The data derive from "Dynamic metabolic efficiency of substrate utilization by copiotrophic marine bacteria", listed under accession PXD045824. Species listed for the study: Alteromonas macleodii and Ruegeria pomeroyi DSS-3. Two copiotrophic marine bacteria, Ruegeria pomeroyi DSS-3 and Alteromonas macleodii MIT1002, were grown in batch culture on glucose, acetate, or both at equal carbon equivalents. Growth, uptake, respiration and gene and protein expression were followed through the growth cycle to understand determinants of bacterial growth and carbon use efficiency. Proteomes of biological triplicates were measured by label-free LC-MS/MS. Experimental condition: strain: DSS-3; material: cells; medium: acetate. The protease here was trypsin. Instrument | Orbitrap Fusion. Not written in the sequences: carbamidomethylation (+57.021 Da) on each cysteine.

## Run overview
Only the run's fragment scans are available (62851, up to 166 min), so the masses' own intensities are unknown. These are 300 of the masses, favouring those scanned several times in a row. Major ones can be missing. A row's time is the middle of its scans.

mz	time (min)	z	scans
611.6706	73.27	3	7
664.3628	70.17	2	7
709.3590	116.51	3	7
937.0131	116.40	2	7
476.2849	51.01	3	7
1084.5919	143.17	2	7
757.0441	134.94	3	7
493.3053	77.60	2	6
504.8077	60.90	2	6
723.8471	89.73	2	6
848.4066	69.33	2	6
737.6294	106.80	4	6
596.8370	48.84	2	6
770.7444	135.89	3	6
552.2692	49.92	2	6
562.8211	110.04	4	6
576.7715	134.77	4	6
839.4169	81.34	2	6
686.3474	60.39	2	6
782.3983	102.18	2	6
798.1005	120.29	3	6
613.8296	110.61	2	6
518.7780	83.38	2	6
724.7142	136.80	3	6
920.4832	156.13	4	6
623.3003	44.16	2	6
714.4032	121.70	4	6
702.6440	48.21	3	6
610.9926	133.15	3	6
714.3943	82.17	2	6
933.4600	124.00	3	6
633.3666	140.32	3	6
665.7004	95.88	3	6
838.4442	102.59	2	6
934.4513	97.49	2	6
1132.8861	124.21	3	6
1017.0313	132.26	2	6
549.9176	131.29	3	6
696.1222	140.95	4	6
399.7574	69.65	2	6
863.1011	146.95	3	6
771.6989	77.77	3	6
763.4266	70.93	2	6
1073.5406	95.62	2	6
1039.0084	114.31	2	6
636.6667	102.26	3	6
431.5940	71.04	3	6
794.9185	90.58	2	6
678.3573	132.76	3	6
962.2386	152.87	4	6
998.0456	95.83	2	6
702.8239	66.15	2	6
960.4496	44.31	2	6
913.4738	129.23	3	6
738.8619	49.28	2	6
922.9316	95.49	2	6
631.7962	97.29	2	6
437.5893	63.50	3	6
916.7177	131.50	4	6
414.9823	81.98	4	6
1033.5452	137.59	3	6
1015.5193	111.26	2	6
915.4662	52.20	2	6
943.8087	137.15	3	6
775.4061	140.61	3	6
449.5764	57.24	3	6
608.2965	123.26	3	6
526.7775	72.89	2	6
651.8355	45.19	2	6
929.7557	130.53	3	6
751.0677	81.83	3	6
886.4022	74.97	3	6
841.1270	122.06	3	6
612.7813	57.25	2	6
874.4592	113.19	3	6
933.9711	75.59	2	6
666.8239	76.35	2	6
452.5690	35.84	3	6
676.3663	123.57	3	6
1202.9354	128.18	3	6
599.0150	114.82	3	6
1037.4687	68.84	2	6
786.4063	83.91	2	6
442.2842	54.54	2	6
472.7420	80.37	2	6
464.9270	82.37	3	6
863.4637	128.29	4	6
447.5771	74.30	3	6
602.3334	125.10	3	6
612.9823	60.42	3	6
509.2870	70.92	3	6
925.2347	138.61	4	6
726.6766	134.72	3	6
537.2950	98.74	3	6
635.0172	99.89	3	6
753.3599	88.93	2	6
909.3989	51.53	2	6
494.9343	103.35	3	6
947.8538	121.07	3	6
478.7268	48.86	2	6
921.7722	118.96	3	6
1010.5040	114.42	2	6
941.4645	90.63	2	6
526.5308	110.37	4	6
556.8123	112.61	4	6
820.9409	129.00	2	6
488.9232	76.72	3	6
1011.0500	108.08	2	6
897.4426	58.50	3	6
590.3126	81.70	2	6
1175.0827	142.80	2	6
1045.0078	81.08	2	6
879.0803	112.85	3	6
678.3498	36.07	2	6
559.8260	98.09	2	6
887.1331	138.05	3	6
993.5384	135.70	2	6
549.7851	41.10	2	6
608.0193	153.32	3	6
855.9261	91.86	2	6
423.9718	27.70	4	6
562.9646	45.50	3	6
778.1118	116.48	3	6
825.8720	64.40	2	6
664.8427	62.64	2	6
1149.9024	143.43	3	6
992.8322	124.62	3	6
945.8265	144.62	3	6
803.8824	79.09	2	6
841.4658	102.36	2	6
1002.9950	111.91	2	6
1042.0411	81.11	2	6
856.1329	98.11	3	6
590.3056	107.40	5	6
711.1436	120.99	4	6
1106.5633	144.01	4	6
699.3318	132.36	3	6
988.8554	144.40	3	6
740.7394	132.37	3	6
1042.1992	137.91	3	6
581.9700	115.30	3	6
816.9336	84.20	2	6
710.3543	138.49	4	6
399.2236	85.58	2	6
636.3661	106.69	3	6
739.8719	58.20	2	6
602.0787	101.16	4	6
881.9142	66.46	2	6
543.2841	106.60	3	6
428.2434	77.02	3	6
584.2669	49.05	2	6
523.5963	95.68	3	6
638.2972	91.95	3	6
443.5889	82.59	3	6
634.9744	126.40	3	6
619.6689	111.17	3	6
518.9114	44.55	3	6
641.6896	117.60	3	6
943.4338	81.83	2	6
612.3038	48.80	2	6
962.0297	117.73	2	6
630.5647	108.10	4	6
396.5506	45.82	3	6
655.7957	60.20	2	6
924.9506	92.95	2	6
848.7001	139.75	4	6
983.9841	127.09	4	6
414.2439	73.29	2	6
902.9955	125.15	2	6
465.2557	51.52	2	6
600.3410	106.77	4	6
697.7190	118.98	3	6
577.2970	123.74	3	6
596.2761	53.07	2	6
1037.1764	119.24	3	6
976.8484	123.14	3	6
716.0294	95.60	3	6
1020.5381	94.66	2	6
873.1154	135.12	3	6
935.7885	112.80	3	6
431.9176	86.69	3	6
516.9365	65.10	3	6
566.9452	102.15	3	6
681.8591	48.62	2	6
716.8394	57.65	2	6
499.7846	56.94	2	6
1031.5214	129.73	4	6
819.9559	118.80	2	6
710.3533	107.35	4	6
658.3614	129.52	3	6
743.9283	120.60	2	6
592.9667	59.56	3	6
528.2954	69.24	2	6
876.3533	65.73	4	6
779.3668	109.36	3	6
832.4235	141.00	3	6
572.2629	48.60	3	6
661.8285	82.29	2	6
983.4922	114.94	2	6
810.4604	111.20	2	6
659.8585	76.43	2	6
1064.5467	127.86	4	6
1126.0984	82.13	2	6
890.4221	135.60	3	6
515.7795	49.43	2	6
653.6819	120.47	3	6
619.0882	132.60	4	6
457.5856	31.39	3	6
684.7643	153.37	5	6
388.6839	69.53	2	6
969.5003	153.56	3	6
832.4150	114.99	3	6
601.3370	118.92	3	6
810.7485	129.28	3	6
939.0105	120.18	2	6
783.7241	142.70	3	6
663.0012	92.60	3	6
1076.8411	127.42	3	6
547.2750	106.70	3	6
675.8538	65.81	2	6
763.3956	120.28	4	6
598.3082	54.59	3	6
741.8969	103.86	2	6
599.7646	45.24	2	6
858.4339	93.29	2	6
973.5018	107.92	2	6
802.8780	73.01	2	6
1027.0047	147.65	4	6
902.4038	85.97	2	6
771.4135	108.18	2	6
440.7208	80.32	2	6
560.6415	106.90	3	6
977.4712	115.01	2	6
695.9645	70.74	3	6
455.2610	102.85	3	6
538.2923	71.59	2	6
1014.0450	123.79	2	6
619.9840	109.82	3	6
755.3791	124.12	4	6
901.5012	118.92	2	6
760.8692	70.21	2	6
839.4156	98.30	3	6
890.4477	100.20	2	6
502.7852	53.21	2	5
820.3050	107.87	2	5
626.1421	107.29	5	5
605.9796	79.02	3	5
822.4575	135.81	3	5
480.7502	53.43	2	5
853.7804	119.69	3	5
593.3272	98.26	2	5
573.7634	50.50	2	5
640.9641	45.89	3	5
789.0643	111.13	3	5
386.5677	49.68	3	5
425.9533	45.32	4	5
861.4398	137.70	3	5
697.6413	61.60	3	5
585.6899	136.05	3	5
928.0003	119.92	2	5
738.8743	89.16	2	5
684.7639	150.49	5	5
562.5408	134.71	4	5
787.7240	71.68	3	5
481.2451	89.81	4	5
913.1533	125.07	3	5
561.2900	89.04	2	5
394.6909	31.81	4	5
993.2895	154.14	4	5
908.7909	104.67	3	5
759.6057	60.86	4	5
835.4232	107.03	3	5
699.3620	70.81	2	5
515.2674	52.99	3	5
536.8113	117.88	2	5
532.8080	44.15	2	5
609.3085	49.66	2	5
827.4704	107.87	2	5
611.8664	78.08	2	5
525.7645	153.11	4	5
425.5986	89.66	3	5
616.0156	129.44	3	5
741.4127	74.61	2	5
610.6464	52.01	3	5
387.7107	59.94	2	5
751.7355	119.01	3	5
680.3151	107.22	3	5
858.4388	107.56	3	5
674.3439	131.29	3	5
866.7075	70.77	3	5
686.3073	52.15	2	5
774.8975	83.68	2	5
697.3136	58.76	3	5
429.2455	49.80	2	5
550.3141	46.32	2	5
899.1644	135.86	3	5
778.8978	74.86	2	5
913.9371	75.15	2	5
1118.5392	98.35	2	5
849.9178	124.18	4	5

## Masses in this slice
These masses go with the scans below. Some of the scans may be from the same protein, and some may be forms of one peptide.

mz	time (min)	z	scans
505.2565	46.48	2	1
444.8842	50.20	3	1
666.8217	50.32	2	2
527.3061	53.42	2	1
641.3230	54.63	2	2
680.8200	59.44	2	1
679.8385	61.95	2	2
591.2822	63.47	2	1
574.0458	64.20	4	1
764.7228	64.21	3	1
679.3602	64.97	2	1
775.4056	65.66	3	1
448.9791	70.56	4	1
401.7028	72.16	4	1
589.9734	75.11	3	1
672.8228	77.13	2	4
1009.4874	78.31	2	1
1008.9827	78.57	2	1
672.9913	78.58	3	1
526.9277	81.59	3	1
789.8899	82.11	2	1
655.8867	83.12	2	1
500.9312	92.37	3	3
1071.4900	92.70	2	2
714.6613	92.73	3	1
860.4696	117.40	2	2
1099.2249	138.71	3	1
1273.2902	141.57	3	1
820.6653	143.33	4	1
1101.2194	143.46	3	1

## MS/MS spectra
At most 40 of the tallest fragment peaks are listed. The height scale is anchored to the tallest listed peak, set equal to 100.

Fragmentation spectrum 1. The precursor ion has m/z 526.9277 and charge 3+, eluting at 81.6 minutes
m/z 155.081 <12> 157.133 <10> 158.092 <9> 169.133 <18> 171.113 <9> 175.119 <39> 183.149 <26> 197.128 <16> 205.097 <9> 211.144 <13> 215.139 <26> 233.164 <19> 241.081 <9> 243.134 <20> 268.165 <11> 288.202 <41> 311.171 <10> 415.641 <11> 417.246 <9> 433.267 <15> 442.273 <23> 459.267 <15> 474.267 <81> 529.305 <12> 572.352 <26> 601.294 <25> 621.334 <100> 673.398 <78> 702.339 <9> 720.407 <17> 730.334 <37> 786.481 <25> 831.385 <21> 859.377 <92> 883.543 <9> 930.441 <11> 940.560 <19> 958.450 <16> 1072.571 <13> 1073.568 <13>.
Best match: IRDSEEEVFGELR
Match confidence: very strong, 99%
Next best: n/a
What each peak is:
y1	175.12
y2	288.20
y3	417.25
y4	474.27
y5	621.33
y5++	311.17
y6	720.41
b5	601.29
b6	730.33
b7	859.38
b8	958.45
y1-NH3	158.09
a6	702.34
a7	831.39
internal FG	205.10
internal EL-CO	215.14
internal EL	243.13
Probably co-isolated: IGPLTINAVR/2 at m/z 527.32, with b2 171.11, b3 268.17, y4 459.27, y5 572.35, y6 673.40, y7 786.48, y9 940.56

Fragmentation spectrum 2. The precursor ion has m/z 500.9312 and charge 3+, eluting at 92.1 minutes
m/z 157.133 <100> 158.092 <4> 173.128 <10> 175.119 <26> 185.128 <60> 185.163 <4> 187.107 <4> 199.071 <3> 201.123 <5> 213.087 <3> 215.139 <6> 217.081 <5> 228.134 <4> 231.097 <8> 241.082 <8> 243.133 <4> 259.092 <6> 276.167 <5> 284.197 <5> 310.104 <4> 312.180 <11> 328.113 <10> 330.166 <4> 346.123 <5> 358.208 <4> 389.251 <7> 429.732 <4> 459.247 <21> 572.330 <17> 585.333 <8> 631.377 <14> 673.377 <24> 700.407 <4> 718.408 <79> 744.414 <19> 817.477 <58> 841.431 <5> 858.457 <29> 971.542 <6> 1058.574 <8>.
Best match: ALEESLNATLFHR
Match confidence: very strong, 99%
Next best: n/a
What each peak is:
y1	175.12
y2	312.18
y3	459.25
y4	572.33
y5	673.38
y6	744.41
y7	858.46
y7++	429.73
y8	971.54
y9	1058.57
b2	185.13
y1-NH3	158.09
y7-NH3	841.43
a2	157.13
internal SL-CO	173.13
internal ES-H2O	199.07
internal SL	201.12
internal TL	215.14
internal ES	217.08
internal LN	228.13
internal EE-CO	231.10
internal EE-H2O	241.08
internal LE	243.13
internal EE	259.09
internal EES-H2O	328.11
internal ESL	330.17
internal EES	346.12

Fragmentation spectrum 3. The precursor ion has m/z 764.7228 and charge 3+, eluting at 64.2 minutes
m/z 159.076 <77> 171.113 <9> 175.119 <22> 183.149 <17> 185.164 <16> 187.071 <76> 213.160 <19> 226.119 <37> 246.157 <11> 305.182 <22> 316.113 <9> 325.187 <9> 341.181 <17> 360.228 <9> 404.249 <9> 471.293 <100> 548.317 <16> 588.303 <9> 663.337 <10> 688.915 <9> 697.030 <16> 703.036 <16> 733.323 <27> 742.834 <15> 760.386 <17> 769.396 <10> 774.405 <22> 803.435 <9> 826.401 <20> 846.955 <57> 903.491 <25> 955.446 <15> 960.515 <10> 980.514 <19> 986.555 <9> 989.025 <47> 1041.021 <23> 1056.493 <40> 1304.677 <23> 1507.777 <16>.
Best match: DAEGNLSDDKLREVAAHPQVK
Match confidence: strong, 90%
Next best: n/a
What each peak is:
y4	471.29
y14++	803.44
y15++	846.96
y16++	903.49
y17++	960.52
y18++	989.03
b2	187.07
b3	316.11
y18-NH3++	980.51
a2	159.08
internal PQ	226.12
internal PQV	325.19
Probably co-isolated: GLTSLTEYDSGKTR/2 at m/z 764.39, with b2 171.11, y1 175.12, y5 548.32, y6 663.34, y7 826.40, y8 955.45, y9 1056.49

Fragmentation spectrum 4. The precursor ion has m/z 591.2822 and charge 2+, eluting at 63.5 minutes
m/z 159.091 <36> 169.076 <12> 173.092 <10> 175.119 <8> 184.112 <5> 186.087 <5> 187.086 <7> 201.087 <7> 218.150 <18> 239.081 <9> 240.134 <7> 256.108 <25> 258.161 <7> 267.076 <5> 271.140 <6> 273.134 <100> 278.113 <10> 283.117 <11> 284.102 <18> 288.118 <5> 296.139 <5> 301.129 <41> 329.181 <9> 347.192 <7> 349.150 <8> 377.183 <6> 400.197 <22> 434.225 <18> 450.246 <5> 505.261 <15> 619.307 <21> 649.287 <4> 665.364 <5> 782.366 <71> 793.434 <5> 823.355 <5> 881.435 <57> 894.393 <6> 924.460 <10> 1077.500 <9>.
Best match: NWVYNASEAK
Match confidence: very strong, 99%
Next best: n/a
What each peak is:
y2	218.15
y3	347.19
y4	434.23
y5	505.26
y6	619.31
y7	782.37
y8	881.44
b2	301.13
b3	400.20
y3-H2O	329.18
b2-H2O	283.12
b2-NH3	284.10
a2	273.13
internal EA-CO	173.09
internal NA	186.09
internal EA	201.09
internal YN	278.11
internal ASE	288.12
internal YNA	349.15
internal VYN	377.18
immonium W	159.09

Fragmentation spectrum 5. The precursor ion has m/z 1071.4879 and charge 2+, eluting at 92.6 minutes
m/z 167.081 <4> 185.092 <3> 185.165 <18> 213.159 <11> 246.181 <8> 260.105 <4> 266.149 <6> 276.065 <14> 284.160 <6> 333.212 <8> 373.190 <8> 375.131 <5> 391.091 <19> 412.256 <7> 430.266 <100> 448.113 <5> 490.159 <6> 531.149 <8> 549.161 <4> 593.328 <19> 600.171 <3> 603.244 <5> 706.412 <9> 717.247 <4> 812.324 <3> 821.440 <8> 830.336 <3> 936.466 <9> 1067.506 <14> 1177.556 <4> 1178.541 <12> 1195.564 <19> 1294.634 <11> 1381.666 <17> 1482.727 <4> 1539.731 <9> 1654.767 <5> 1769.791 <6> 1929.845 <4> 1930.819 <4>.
Best match: IVCDDGTSVQMDDLYPSVK
Match confidence: very strong, 99%
Next best: n/a
What each peak is:
y2	246.18
y3	333.21
y4	430.27
y5	593.33
y6	706.41
y7	821.44
y8	936.47
y9	1067.51
y10	1195.56
y11	1294.63
y12	1381.67
y14	1539.73
y15	1654.77
y16	1769.79
b2	213.16
b3	373.19
b5	603.24
y4-H2O	412.26
y10-H2O	1177.56
y10-NH3	1178.54
b8-H2O	830.34
a2	185.17
internal PS-H2O	167.08
internal PS	185.09
internal VC	260.11
internal PSV-H2O	266.15
internal CD	276.07
internal PSV	284.16
internal VCD	375.13
internal CDD	391.09
internal CDDG	448.11
internal VCDD	490.16

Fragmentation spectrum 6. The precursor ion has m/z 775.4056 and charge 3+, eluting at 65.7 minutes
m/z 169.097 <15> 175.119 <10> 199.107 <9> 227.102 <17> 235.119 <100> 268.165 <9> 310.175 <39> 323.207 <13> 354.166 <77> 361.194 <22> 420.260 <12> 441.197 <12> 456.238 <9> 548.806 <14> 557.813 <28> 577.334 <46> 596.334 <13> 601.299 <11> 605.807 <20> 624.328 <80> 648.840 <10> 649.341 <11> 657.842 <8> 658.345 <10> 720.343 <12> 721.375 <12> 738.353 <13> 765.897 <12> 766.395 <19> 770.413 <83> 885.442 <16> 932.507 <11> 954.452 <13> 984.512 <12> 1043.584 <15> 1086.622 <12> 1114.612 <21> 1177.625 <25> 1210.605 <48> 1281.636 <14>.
Best match: RPAMPAPPPKAPEVDPAQEAVR
Match confidence: strong, 90%
Next best: n/a
What each peak is:
y1	175.12
y7	770.41
y8	885.44
y9	984.51
y11	1210.61
y11++	605.81
y12	1281.64
b4	456.24
b6	624.33
b7	721.38
b7++	361.19
b10	1043.58
b11	1114.61
b11++	557.81
b11-H2O++	548.81
a6	596.33
a11	1086.62
internal PA	169.10
internal PE-CO	199.11
internal PE	227.10
internal PPK	323.21
internal PPPK	420.26
internal PEVD	441.20

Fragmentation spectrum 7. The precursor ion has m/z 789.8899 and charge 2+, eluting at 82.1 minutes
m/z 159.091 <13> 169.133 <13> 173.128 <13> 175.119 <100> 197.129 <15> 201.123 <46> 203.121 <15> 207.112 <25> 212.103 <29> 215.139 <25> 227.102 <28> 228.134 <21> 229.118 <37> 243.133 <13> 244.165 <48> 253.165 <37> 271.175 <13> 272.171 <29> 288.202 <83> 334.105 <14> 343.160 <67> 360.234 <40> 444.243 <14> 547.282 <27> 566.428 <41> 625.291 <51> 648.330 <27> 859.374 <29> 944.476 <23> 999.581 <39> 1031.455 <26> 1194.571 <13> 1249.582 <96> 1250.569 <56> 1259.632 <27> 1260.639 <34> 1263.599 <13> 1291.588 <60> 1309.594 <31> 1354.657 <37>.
Same neutral mass as scan 1, in a different charge state. Recurring here: that scan's b7, y1 and y2.
Best match: IRDSEEEVFGELR
Match confidence: strong, 90%
Next best: n/a
What each peak is:
y1	175.12
y2	288.20
y10	1194.57
y11	1309.59
b7	859.37
b11	1291.59
y2-NH3	271.18
b2-NH3	253.17

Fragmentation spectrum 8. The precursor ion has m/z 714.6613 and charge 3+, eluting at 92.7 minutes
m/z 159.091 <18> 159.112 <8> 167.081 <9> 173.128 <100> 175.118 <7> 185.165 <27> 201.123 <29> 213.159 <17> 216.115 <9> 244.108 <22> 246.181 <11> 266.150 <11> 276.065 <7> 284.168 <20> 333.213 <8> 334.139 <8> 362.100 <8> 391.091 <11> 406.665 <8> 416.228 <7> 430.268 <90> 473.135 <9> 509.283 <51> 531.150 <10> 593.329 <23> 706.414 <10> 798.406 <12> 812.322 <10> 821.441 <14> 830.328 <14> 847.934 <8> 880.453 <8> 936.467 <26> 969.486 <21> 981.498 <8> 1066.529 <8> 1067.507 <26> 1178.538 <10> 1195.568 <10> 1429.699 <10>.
Same neutral mass as scan 5, in a different charge state and at about the same time. Shared peaks include that scan's y3, y4, y5, y6, y7, y8, y9 and y10.
Best match: IVCDDGTSVQMDDLYPSVK
Match confidence: very strong, 99%
Next best: n/a
What each peak is:
y2	246.18
y3	333.21
y4	430.27
y5	593.33
y6	706.41
y7	821.44
y8	936.47
y9	1067.51
y10	1195.57
b2	213.16
y10-NH3	1178.54
b8-H2O	830.33
a2	185.17
internal MDD	362.10
internal CDD	391.09

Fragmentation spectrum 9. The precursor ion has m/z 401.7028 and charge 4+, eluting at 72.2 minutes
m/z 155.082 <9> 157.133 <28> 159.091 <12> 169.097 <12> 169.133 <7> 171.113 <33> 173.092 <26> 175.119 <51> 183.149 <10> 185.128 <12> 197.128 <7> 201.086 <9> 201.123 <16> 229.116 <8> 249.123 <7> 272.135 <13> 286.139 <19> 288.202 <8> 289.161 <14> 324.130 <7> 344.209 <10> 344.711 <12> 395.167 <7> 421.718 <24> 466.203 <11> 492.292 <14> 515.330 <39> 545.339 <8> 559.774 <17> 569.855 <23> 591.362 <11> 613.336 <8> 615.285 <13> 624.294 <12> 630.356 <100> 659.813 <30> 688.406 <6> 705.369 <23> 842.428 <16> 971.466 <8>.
Best match: TALAEFEHCELKR
Match confidence: very strong, 99%
Next best: n/a
What each peak is:
y1	175.12
y4	545.34
y5	705.37
y6	842.43
y6++	421.72
y7	971.47
y8++	559.77
y9++	624.29
y10++	659.81
b2	173.09
y9-H2O++	615.29
b2-H2O	155.08

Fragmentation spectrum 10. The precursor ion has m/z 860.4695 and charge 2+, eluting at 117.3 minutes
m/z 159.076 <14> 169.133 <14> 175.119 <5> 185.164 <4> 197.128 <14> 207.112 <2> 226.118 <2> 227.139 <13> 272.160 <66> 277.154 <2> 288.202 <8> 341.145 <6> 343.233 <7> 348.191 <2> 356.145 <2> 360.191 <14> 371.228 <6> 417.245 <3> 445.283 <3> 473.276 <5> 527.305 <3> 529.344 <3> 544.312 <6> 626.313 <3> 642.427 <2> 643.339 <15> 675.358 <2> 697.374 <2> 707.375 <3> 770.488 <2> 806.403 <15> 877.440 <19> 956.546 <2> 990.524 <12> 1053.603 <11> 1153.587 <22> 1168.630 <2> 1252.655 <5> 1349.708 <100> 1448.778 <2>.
Best match: SALVPVYLAYPEELR
Match confidence: very strong, 99%
Next best: n/a
What each peak is:
y1	175.12
y2	288.20
y3	417.25
y5	643.34
y6	806.40
y7	877.44
y8	990.52
y9	1153.59
y10	1252.66
y11	1349.71
y11++	675.36
y12	1448.78
b2	159.08
b3	272.16
b4	371.23
y5-NH3	626.31
a4	343.23
internal VP-CO	169.13
internal VP	197.13
internal YL	277.15
internal YLA	348.19
internal PEE	356.15
internal PVY	360.19
internal PVYL	473.28
internal PVYLA	544.31
internal PVYLAY	707.38
Probably co-isolated: AYEDETDESFPQDPGEQLAAVLR/3 at m/z 860.73, with y5 529.34, y6 642.43, y7 770.49, y9 956.55, y10 1053.60, y11 1168.63

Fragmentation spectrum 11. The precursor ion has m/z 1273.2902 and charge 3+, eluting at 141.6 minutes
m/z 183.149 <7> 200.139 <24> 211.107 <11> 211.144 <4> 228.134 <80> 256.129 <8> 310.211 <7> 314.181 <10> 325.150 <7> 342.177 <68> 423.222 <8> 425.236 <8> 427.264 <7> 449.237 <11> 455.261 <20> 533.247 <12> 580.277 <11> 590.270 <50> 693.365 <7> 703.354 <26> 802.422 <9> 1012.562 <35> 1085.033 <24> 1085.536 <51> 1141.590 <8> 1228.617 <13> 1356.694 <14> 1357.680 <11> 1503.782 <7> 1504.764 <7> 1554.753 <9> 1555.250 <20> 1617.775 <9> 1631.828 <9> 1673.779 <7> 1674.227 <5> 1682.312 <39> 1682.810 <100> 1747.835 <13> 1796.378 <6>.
Best match: NLNIPGTPIFMNAPFPPLDDQFGASEPLVIGPTCR with a sodium ion in place of a proton (+21.982 Da); the site is not settled
Match confidence: weak, 40%
Next best: another sequence or form, weak, 60%
What each peak is:
y4	533.25
y5	590.27
y6	703.35
y7	802.42
y9	1012.56
y10	1141.59
y13	1356.69
y15	1631.83
y28++	1554.75
y31++	1682.31
b2	228.13
b3	342.18
b4	455.26
y31-NH3++	1673.78
b2-NH3	211.11
b3-NH3	325.15
b7-NH3	693.37
a2	200.14
a3	314.18
a4	427.26
internal IP-CO	183.15
internal IP	211.14
internal PGT	256.13
internal PLV	310.21
y28++ isotope	1555.25
y31++ isotope	1682.81

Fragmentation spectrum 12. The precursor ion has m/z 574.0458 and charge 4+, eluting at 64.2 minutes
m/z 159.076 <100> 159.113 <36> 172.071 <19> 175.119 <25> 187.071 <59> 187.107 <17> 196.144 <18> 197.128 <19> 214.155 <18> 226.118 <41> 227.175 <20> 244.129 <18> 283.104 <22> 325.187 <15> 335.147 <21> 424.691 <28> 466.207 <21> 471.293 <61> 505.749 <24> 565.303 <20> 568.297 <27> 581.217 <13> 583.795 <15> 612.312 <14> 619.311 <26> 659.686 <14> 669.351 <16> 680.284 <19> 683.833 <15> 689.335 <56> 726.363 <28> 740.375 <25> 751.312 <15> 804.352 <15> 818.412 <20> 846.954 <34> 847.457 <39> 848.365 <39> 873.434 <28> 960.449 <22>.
Best match: DAEGNLSDDKLREVAAHPQVK at M+1
Match confidence: weak, 60%
Next best: another sequence or form, weak, 40%
What each peak is:
y4	471.29
y15++	846.95
y18+++	659.69
b2	187.07
a2	159.08
internal PQV	325.19
y15++ isotope	847.46

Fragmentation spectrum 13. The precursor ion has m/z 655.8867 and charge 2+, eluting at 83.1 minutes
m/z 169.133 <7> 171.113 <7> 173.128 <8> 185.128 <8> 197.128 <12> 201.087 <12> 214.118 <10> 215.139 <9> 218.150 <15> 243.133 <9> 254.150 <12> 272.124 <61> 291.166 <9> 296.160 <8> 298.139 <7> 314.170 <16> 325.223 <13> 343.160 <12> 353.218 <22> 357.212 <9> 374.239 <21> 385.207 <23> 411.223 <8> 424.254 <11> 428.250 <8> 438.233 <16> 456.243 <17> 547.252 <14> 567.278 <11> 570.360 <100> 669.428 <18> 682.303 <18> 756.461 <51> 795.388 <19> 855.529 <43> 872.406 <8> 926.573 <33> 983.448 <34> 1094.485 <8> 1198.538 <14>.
Best match: AAELAVSVPVGVAK
Match confidence: very strong, 99%
Next best: n/a
What each peak is:
y2	218.15
y4	374.24
y6	570.36
y7	669.43
y8	756.46
y9	855.53
y10	926.57
b3	272.12
b4	385.21
b5	456.24
y4-NH3	357.21
b5-H2O	438.23
a5	428.25
internal VP-CO	169.13
internal AV	171.11
internal LA	185.13
internal VP	197.13
internal AE	201.09
internal EL-CO	215.14
internal EL	243.13
internal PVG	254.15
internal AEL-H2O	296.16
internal AEL	314.17
internal VPVG	353.22
internal PVGVA	424.25
Probably co-isolated: ISQGMLDEFGSK/2 at m/z 656.31, with y3 291.17, y5 567.28, y6 682.30, y7 795.39, y9 983.45, y11 1198.54

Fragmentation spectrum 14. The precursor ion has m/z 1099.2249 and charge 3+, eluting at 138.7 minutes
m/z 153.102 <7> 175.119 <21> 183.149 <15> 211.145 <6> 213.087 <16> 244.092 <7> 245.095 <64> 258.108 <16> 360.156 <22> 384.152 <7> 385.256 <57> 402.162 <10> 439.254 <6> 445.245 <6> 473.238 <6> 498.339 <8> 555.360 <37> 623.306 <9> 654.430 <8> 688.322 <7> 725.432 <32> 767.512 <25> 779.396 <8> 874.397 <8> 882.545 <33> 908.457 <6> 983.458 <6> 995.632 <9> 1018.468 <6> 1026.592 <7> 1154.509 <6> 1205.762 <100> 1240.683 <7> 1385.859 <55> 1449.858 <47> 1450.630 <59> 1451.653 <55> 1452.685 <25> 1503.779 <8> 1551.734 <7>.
Best match: GADSAPDFITVDGGEGGTGAAPM(+15.99)PLIDLVGLPLR
Match confidence: strong, 90%
Next best: n/a
What each peak is:
y1	175.12
y3	385.26
y4	498.34
y5	555.36
y6	654.43
y7	767.51
y8	882.55
y9	995.63
y11	1205.76
y13	1449.86
y13++	725.43
b3	244.09
b5	402.16
b9	874.40
y13-CH4SO	1385.86
b5-H2O	384.15
internal PL-CO	183.15
internal PL	211.15
internal PD	213.09
internal PM(+15.99)	245.10
internal PDF	360.16
internal PLID	439.25
internal PDFI	473.24

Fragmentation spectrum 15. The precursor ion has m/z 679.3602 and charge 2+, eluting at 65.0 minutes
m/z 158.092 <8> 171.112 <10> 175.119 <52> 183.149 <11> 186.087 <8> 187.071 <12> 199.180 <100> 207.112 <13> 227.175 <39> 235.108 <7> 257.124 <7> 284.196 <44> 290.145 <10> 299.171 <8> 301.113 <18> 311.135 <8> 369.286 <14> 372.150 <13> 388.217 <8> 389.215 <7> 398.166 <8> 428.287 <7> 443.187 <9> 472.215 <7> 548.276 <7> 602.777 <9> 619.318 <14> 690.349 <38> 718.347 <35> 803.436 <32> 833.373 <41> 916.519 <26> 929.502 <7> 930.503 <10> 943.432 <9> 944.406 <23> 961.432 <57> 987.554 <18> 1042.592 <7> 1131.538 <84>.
Best match: LIGIQDSNQVDR
Match confidence: strong, 90%
Next best: n/a
What each peak is:
y1	175.12
y2	290.15
y3	389.22
y6	718.35
y7	833.37
y8	961.43
y10	1131.54
b2	227.18
b3	284.20
y1-NH3	158.09
y8-NH3	944.41
y8-H2O++	472.22
a2	199.18
internal IG	171.11
internal GIQ	299.17
Probably co-isolated: DANAALLAAQSGTR/2 at m/z 679.85, with b2 187.07, b3 301.11, b4 372.15, b5 443.19, y5 548.28, y6 619.32, y7 690.35, y8 803.44, y9 916.52, y10 987.55

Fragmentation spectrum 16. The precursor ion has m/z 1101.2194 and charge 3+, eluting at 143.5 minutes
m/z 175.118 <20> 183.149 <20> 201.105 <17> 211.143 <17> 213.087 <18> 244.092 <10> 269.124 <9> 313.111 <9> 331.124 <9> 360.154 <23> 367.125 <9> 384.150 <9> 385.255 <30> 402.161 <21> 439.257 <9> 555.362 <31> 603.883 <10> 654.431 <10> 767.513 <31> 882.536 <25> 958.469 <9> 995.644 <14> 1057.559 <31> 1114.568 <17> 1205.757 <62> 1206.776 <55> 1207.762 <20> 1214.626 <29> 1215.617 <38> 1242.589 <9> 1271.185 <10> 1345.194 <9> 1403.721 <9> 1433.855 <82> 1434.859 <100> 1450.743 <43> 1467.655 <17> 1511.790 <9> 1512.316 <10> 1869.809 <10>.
Best match: GADSAPDFITVDGGEGGTGAAPMPLIDLVGLPLR plus a sodium ion in place of a proton (+21.982 Da), site not determined
Match confidence: weak, 40%
Next best: another sequence or form, weak, 60%
What each peak is:
y1	175.12
y3	385.26
y5	555.36
y6	654.43
y7	767.51
y8	882.54
y11	1205.76
y13	1433.86
y23++	1114.57
y25++	1214.63
y29++	1450.74
b3	244.09
b4	331.12
b5	402.16
b4-H2O	313.11
b5-H2O	384.15
internal PL-CO	183.15
internal PL	211.14
internal PD	213.09
internal PDF	360.15
internal PLID	439.26
y13 isotope	1434.86

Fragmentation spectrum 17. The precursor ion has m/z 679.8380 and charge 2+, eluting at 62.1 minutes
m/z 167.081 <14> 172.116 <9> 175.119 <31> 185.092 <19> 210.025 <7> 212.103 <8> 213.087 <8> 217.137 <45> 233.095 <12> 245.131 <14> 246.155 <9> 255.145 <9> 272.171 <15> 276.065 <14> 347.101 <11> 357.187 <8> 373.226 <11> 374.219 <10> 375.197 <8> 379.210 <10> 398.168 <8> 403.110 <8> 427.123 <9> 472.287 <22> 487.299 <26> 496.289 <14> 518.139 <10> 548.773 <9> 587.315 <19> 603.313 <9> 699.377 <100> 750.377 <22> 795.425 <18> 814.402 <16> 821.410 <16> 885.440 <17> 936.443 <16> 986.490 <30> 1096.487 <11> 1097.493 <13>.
Best match: MLQTADPDLAQR
Match confidence: very strong, 98%
Next best: n/a
What each peak is:
y1	175.12
y3	374.22
y4	487.30
y6	699.38
y7	814.40
y8	885.44
y9	986.49
b2	245.13
y3-NH3	357.19
y10-H2O++	548.77
a2	217.14
internal DP-CO	185.09
internal DP	213.09
Probably co-isolated: EMCDAYDVTPR/2 at m/z 678.78, with y2 272.17, y4 472.29, y5 587.32, y6 750.38, y7 821.41, y8 936.44

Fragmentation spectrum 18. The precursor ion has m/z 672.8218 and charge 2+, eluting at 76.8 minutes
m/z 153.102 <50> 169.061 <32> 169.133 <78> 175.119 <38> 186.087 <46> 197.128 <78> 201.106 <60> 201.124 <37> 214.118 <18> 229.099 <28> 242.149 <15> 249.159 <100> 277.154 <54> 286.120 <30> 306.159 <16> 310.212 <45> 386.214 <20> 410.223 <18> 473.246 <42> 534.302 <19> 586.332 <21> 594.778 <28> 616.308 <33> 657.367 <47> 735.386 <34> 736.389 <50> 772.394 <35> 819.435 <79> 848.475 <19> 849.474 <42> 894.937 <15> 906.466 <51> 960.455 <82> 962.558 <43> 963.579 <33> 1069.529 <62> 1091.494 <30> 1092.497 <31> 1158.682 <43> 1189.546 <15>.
Best match: GVPMGMDAISPNR
Match confidence: very strong, 99%
Next best: n/a
What each peak is:
y1	175.12
y3	386.21
y4	473.25
y5	586.33
y6	657.37
y7	772.39
y9	960.46
y10	1091.49
y11++	594.78
internal PMG	286.12
y10 isotope	1092.50
Probably co-isolated: LYYSPTSPYVR/2 at m/z 673.34, with b2 277.15, y4 534.30, y7 819.44, y8 906.47, y9 1069.53

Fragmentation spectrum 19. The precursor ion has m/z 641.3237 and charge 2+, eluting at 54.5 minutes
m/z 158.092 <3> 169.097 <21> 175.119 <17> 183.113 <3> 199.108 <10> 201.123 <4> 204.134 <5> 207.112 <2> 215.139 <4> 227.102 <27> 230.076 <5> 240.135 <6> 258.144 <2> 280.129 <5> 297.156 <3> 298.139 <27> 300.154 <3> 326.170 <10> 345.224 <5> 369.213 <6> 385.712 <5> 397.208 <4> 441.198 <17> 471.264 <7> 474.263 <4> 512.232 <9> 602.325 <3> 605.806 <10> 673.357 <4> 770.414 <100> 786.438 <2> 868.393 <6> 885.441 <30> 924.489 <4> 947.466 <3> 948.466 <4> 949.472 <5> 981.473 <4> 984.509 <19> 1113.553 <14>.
Compared with scan 6, the neutral mass is about 1042.56 Da lighter. Shared peaks include that scan's y1, y7, y8, y9 and y11++.
Best match: APEVDPAQEAVR
Match confidence: very strong, 99%
Next best: n/a
What each peak is:
y1	175.12
y3	345.22
y4	474.26
y5	602.33
y6	673.36
y7	770.41
y7++	385.71
y8	885.44
y9	984.51
y10	1113.55
y11++	605.81
b2	169.10
b3	298.14
b4	397.21
b5	512.23
y1-NH3	158.09
b3-H2O	280.13
a4	369.21
internal PE-CO	199.11
internal PE	227.10
internal PAQ	297.16
internal EAV	300.15
internal PEV	326.17
internal PEVD	441.20

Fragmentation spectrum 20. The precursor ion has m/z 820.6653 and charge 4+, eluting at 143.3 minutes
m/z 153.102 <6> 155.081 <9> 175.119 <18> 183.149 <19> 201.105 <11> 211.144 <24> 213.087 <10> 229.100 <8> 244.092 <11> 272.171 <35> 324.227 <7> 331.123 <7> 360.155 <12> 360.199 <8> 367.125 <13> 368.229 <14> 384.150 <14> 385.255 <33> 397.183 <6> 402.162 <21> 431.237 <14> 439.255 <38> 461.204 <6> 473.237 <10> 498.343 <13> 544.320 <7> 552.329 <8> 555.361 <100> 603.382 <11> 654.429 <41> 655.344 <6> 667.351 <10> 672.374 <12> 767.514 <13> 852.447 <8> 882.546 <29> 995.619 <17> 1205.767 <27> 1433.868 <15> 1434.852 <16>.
Relative to scan 14, this peptide measures about 16.02 Da lighter. The peaks in common include that scan's y3, y4, y5, y6, y7, y8, y9 and y11. Moved by the same mass: scan 14's y13 to 1433.87.
Best match: GADSAPDFITVDGGEGGTGAAPMPLIDLVGLPLR
Match confidence: strong, 90%
Next best: n/a
What each peak is:
y1	175.12
y3	385.26
y4	498.34
y5	555.36
y6	654.43
y7	767.51
y8	882.55
y9	995.62
y11	1205.77
y11++	603.38
y13	1433.87
b3	244.09
b4	331.12
b5	402.16
y3-NH3	368.23
b5-H2O	384.15
internal PL-CO	183.15
internal PM-CO	201.11
internal PL	211.14
internal PD	213.09
internal PM	229.10
internal PLI	324.23
internal PDF	360.16
internal PLID	439.26
internal PDFI	473.24
internal PMPLID	667.35

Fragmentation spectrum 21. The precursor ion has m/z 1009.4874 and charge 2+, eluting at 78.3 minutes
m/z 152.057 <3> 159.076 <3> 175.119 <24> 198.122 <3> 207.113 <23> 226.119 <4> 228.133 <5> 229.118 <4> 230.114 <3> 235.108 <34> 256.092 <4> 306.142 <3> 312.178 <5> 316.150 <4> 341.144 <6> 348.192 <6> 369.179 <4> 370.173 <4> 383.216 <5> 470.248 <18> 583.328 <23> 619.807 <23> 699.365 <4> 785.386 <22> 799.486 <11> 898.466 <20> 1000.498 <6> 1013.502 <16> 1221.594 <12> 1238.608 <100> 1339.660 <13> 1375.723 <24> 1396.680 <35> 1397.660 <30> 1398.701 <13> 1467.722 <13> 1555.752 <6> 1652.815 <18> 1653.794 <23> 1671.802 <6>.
Best match: AYLDSAGTPQDISDISAHR at M+1
Match confidence: very strong, 99%
Next best: n/a
What each peak is:
y1	175.12
y2	312.18
y3	383.22
y4	470.25
y5	583.33
y7	785.39
y8	898.47
y9	1013.50
y11	1238.61
y11++	619.81
y12	1339.66
y13	1396.68
y14	1467.72
b2	235.11
b3	348.19
y11-NH3	1221.59
a2	207.11
internal SA	159.08
internal PQ-CO	198.12
internal PQ	226.12
internal LD	229.12
internal AGT	230.11
internal LDS	316.15
internal PQD	341.14

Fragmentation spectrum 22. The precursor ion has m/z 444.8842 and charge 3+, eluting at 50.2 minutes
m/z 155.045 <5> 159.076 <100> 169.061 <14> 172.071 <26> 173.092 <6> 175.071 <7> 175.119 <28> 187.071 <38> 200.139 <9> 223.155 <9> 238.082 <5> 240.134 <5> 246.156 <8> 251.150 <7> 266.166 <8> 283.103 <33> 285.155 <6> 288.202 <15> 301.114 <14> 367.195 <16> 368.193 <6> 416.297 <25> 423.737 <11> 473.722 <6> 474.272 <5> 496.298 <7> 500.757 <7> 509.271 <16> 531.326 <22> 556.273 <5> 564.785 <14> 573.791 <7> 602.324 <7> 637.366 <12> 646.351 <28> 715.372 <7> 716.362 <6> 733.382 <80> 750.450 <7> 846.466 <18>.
Compared with scan 3, this peptide measures about 959.52 Da lighter. The peaks in common include that scan's b2. Moved by the same mass, divided by the ion's charge: that scan's y15++ to 367.20 (y6++ here), y16++ to 423.74 (y7++ here), y18++ to 509.27 (y9++ here).
Best match: DAEGNLSDDKLR
Match confidence: very strong, 99%
Next best: n/a
What each peak is:
y1	175.12
y2	288.20
y3	416.30
y4	531.33
y4++	266.17
y5	646.35
y6	733.38
y6++	367.20
y7	846.47
y7++	423.74
y9++	509.27
y10++	573.79
b2	187.07
y3-NH3++	200.14
y6-H2O	715.37
y6-NH3	716.36
y9-NH3++	500.76
y10-H2O++	564.79
b2-H2O	169.06
a2	159.08
internal GN	172.07
internal EGN-H2O	283.10
internal GNL	285.16
internal EGN	301.11

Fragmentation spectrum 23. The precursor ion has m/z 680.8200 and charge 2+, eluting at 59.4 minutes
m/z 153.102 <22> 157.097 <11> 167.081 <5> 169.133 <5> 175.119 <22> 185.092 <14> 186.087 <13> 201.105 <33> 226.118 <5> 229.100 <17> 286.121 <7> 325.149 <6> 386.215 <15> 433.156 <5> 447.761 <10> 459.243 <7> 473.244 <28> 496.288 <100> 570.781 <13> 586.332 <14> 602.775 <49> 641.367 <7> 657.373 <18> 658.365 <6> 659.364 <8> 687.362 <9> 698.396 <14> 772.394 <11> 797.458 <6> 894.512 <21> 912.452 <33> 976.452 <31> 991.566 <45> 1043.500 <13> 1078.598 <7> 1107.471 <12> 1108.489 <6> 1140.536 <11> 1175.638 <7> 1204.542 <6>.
Compared with scan 18, the neutral mass is about 16.00 Da heavier. The peaks in common include that scan's y1, y3, y4, y5, y6 and y7. Shifted by that mass, divided by the ion's charge: that scan's y9 to 976.45, y11++ to 602.78.
Best match: GVPMGM(+15.99)DAISPNR
Match confidence: very strong, 98%
Next best: n/a
What each peak is:
y1	175.12
y3	386.22
y4	473.24
y5	586.33
y6	657.37
y7	772.39
y9	976.45
y11	1204.54
y11++	602.78
b2	157.10
y9-CH4SO	912.45
y10-CH4SO	1043.50
y11-CH4SO++	570.78
internal PMG	286.12
internal PMGM(+15.99)	433.16
Probably co-isolated: ANPSPPVGPALGQR/2 at m/z 680.87, with b2 186.09, y7 698.40, y8 797.46, y9 894.51, y10 991.57, y11 1078.60

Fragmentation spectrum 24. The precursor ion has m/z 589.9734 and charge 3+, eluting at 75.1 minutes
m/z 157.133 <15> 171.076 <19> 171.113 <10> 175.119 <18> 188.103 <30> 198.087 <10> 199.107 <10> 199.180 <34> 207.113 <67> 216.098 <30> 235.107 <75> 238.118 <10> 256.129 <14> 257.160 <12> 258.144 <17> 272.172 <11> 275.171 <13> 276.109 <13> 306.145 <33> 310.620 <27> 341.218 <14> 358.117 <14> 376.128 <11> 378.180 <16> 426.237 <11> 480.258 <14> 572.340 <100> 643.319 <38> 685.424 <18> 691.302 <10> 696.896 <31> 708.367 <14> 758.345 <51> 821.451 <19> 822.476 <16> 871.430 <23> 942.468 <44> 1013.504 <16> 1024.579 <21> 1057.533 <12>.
Best match: NTCPTGITTHIPSLQK
Match confidence: strong, 90%
Next best: n/a
What each peak is:
y2	275.17
y5	572.34
y6	685.42
y7	822.48
y9	1024.58
y13++	696.90
b2	216.10
b3	376.13
y2-H2O	257.16
y2-NH3	258.14
b2-H2O	198.09
b3-H2O	358.12
a2	188.10
internal PTG-H2O	238.12
internal PTG	256.13
internal PSLQ	426.24

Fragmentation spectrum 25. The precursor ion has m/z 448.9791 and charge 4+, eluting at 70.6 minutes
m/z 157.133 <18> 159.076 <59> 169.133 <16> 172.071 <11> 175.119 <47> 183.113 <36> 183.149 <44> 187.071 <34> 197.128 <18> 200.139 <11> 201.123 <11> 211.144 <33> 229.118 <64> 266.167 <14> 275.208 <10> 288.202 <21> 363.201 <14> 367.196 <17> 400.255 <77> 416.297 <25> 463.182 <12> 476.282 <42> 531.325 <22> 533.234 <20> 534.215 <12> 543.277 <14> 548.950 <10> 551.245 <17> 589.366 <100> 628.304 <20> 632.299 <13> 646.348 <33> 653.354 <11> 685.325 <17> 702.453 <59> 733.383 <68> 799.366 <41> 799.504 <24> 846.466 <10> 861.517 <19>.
Best match: FGVRDAEGNLSDDKLR at M+1
Match confidence: strong, 95%
Next best: n/a
What each peak is:
y1	175.12
y2	288.20
y3	416.30
y4	531.33
y4++	266.17
y5	646.35
y6	733.38
y6++	367.20
y7	846.47
y15+++	548.95
y3-NH3++	200.14

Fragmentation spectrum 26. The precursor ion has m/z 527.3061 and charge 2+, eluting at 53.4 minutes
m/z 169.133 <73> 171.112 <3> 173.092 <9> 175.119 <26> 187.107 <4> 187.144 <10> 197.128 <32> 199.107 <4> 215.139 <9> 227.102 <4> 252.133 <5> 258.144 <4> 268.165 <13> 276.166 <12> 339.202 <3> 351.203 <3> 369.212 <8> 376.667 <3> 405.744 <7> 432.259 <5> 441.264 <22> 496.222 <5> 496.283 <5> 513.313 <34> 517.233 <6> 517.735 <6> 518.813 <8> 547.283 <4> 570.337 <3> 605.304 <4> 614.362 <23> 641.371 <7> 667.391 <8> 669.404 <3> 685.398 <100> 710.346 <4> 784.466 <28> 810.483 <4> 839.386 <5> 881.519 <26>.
Best match: ATPVATPLQR
Match confidence: very strong, 99%
Next best: n/a
What each peak is:
y1	175.12
y4	513.31
y5	614.36
y6	685.40
y7	784.47
y8	881.52
y8++	441.26
b2	173.09
b4	369.21
y4-NH3	496.28
y6-H2O	667.39
y8-H2O++	432.26
b3-H2O	252.13
b4-H2O	351.20
internal PV-CO	169.13
internal VA	171.11
internal PV	197.13
internal TP	199.11
internal PVA	268.17
internal PLQ	339.20

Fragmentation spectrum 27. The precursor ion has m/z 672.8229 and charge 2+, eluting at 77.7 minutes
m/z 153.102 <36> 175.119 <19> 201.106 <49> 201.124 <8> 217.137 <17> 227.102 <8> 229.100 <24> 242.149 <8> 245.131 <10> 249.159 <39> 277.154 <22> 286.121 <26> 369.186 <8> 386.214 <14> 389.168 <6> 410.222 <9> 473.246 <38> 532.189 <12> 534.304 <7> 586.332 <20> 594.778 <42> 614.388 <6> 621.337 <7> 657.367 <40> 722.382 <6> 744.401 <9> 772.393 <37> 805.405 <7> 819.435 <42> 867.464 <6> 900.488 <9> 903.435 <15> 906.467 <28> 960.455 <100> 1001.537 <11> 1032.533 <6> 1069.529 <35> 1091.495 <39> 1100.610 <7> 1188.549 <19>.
The same precursor as scan 18. Shared peaks include scan 18's y3, y4, y5, y6, y7, y9, y10 and y11++.
Best match: GVPMGMDAISPNR
Match confidence: very strong, 99%
Next best: n/a
What each peak is:
y1	175.12
y3	386.21
y4	473.25
y5	586.33
y6	657.37
y7	772.39
y8	903.44
y9	960.46
y10	1091.50
y11	1188.55
y11++	594.78
y3-NH3	369.19
internal PM-CO	201.11
internal IS	201.12
internal PM	229.10
internal PMG	286.12
internal PMGMD	532.19

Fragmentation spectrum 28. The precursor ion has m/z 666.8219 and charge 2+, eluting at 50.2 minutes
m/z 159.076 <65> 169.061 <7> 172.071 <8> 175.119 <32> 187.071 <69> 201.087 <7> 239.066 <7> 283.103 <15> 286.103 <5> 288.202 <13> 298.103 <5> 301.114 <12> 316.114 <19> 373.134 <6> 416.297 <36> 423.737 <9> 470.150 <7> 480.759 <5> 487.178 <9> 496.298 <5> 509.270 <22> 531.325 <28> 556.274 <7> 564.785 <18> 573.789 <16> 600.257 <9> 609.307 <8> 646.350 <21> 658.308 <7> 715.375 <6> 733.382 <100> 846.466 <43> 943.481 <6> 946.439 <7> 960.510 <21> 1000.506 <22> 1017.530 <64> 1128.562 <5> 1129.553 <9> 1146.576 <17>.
The same neutral mass as scan 22, at another charge and at about the same time. The peaks in common include scan 22's y3, y4, y5, y6, y7, y7++, y9++ and y10++.
Best match: DAEGNLSDDKLR
Match confidence: very strong, 99%
Next best: n/a
What each peak is:
y1	175.12
y2	288.20
y3	416.30
y4	531.33
y5	646.35
y6	733.38
y7	846.47
y7++	423.74
y8	960.51
y8++	480.76
y9	1017.53
y9++	509.27
y10	1146.58
y10++	573.79
y11++	609.31
b2	187.07
b3	316.11
b4	373.13
b5	487.18
b6	600.26
y6-H2O	715.38
y8-NH3	943.48
y9-NH3	1000.51
y10-H2O	1128.56
y10-NH3	1129.55
y10-H2O++	564.79
b2-H2O	169.06
b3-H2O	298.10
b5-NH3	470.15
a2	159.08
prec-NH3++	658.31
internal GN	172.07
internal AE	201.09
internal EGN-H2O	283.10
internal EGN	301.11

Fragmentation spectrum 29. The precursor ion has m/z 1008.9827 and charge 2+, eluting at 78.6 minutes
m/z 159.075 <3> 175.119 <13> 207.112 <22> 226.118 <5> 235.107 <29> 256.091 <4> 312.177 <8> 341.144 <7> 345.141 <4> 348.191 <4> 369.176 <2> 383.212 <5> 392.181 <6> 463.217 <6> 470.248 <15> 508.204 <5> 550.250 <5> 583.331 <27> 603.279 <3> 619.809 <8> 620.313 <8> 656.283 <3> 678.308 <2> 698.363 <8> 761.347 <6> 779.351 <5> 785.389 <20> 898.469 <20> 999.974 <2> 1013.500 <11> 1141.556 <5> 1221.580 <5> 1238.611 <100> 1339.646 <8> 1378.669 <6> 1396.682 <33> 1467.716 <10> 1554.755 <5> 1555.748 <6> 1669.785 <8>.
Best match: AYLDSAGTPQDISDISAHR
Match confidence: very strong, 99%
Next best: n/a
What each peak is:
y1	175.12
y2	312.18
y3	383.21
y4	470.25
y5	583.33
y6	698.36
y7	785.39
y8	898.47
y9	1013.50
y10	1141.56
y11	1238.61
y11++	619.81
y12	1339.65
y13	1396.68
y14	1467.72
y15	1554.76
y16	1669.79
b2	235.11
b3	348.19
b4	463.22
b5	550.25
b7	678.31
b8	779.35
y11-NH3	1221.58
y13-H2O	1378.67
b6-H2O	603.28
b8-H2O	761.35
a2	207.11
prec-H2O++	999.97
internal SA	159.08
internal PQ	226.12
internal PQD	341.14
internal YLD	392.18
internal PQDISD	656.28
y11++ isotope	620.31
y15 isotope	1555.75

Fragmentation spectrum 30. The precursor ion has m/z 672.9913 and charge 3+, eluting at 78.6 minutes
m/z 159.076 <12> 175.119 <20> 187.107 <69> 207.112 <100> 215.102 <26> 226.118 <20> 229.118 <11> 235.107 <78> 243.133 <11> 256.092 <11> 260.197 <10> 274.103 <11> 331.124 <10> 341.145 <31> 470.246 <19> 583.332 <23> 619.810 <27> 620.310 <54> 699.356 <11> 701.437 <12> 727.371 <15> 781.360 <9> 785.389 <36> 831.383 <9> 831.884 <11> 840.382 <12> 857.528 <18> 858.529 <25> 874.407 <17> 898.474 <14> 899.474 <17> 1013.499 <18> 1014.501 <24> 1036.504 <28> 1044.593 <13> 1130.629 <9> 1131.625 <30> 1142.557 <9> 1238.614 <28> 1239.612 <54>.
The same neutral mass as scan 29, in a different charge state and at about the same time. Recurring here: that scan's y1, y4, y5, y7, y8, y9, y11 and y11++.
Best match: AYLDSAGTPQDISDISAHR
Match confidence: strong, 90%
Next best: n/a
What each peak is:
y1	175.12
y4	470.25
y5	583.33
y7	785.39
y8	898.47
y9	1013.50
y11	1238.61
y11++	619.81
b2	235.11
a2	207.11
internal DSA-H2O	256.09
internal DSA	274.10
internal DSAG	331.12
internal PQD	341.15

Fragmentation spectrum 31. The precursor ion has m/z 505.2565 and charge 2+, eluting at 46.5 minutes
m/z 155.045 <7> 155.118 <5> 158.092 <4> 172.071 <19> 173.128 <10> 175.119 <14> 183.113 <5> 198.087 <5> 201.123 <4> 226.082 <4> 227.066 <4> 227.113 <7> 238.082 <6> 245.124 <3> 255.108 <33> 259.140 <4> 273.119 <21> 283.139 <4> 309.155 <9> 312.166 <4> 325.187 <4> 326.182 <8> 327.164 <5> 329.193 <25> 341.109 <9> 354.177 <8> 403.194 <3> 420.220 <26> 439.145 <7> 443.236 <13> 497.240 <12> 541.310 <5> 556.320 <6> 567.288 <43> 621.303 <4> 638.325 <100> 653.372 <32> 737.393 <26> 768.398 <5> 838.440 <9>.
Best match: GNTVAFGSTR
Match confidence: very strong, 99%
Next best: n/a
What each peak is:
y1	175.12
y4	420.22
y5	567.29
y6	638.33
y7	737.39
y8	838.44
b2	172.07
b3	273.12
y1-NH3	158.09
y2-NH3	259.14
y4-NH3	403.19
y6-NH3	621.30
b2-NH3	155.05
b3-H2O	255.11
b4-H2O	354.18
a3	245.12
internal TV-CO	173.13
internal TV-H2O	183.11
internal TV	201.12
Probably co-isolated: QDDPLNPGR/2 at m/z 506.25, with y3 329.19, y4 443.24, y5 556.32, y6 653.37, y7 768.40

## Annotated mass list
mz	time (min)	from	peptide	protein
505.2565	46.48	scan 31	GNTVAFGSTR	Glutamate synthase family protein (Q5LND9)
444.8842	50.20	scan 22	DAEGNLSDDKLR	Glutamate synthase family protein (Q5LND9)
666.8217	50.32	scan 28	DAEGNLSDDKLR	Glutamate synthase family protein (Q5LND9)
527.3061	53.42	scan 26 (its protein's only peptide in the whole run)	ATPVATPLQR	Thioredoxin-like fold domain-containing protein (Q5LMS6) (rests on one peptide)
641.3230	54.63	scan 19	APEVDPAQEAVR	udgA
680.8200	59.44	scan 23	GVPMGM(+15.99)DAISPNR	Glutamate synthase family protein (Q5LND9)
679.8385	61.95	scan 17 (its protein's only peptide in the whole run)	MLQTADPDLAQR	Uncharacterized protein (Q5LQH7) (rests on one peptide)
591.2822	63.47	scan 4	NWVYNASEAK	Glutamate synthase family protein (Q5LND9)
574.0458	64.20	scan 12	DAEGNLSDDKLREVAAHPQVK at M+1 (uncertain)	Glutamate synthase family protein (Q5LND9), if the peptide is right
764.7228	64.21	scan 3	DAEGNLSDDKLREVAAHPQVK	Glutamate synthase family protein (Q5LND9)
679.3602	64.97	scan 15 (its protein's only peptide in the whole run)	LIGIQDSNQVDR	Transcriptional regulator, LysR family (Q5LKJ4) (rests on one peptide)
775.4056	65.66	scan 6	RPAMPAPPPKAPEVDPAQEAVR	udgA
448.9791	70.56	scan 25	FGVRDAEGNLSDDKLR at M+1	Glutamate synthase family protein (Q5LND9)
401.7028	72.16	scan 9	TALAEFEHCELKR	udgA
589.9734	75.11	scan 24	NTCPTGITTHIPSLQK	Glutamate synthase family protein (Q5LND9)
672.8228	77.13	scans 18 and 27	GVPMGMDAISPNR	Glutamate synthase family protein (Q5LND9)
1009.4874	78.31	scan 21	AYLDSAGTPQDISDISAHR at M+1	Transcriptional regulator, LysR family (Q5LS96)
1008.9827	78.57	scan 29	AYLDSAGTPQDISDISAHR	Transcriptional regulator, LysR family (Q5LS96)
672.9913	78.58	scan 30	AYLDSAGTPQDISDISAHR	Transcriptional regulator, LysR family (Q5LS96)
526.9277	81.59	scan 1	IRDSEEEVFGELR	Transcriptional regulator, LysR family (Q5LS96)
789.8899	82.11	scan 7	IRDSEEEVFGELR	Transcriptional regulator, LysR family (Q5LS96)
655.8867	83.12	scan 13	AAELAVSVPVGVAK	trpF
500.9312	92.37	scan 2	ALEESLNATLFHR	Transcriptional regulator, LysR family (Q5LS96)
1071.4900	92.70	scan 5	IVCDDGTSVQMDDLYPSVK	Glutamate synthase family protein (Q5LND9)
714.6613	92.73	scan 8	IVCDDGTSVQMDDLYPSVK	Glutamate synthase family protein (Q5LND9)
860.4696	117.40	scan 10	SALVPVYLAYPEELR	Transcriptional regulator, LysR family (Q5LS96)
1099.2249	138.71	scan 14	GADSAPDFITVDGGEGGTGAAPM(+15.99)PLIDLVGLPLR	Glutamate synthase family protein (Q5LND9)
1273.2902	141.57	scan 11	NLNIPGTPIFMNAPFPPLDDQFGASEPLVIGPTCR + a sodium ion in place of a proton (+21.982 Da) (site open) (only a guess)	Glutamate synthase family protein (Q5LND9), if the peptide is right
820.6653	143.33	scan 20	GADSAPDFITVDGGEGGTGAAPMPLIDLVGLPLR	Glutamate synthase family protein (Q5LND9)
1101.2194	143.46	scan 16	GADSAPDFITVDGGEGGTGAAPMPLIDLVGLPLR with a sodium ion in place of a proton (+21.982 Da); the site is not settled (only a guess)	Glutamate synthase family protein (Q5LND9), if the peptide is right

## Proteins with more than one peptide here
- Scans 1, 2, 7, 10, 21, 29 and 30: 4 peptides of Transcriptional regulator, LysR family (SPO1872, Q5LS96). These scans cover residues 48-60, 92-104, 179-197 and 268-282 of its 311 residues.
- Scans 3, 4, 5, 8, 14, 18, 20, 22, 23, 24, 25, 27, 28 and 31: 9 peptides of Glutamate synthase family protein (SPO3272, Q5LND9). These scans cover residues 93-112, 212-236, 268-280, 328-361, 426-441 and 485-503 of its 528 residues. Scans 11, 12 and 16 may belong here too.
- Scans 6, 9 and 19: 3 peptides of Type-4 uracil-DNA glycosylase (udgA, Q5LX74). These scans cover residues 53-74 and 87-99 of its 261 residues.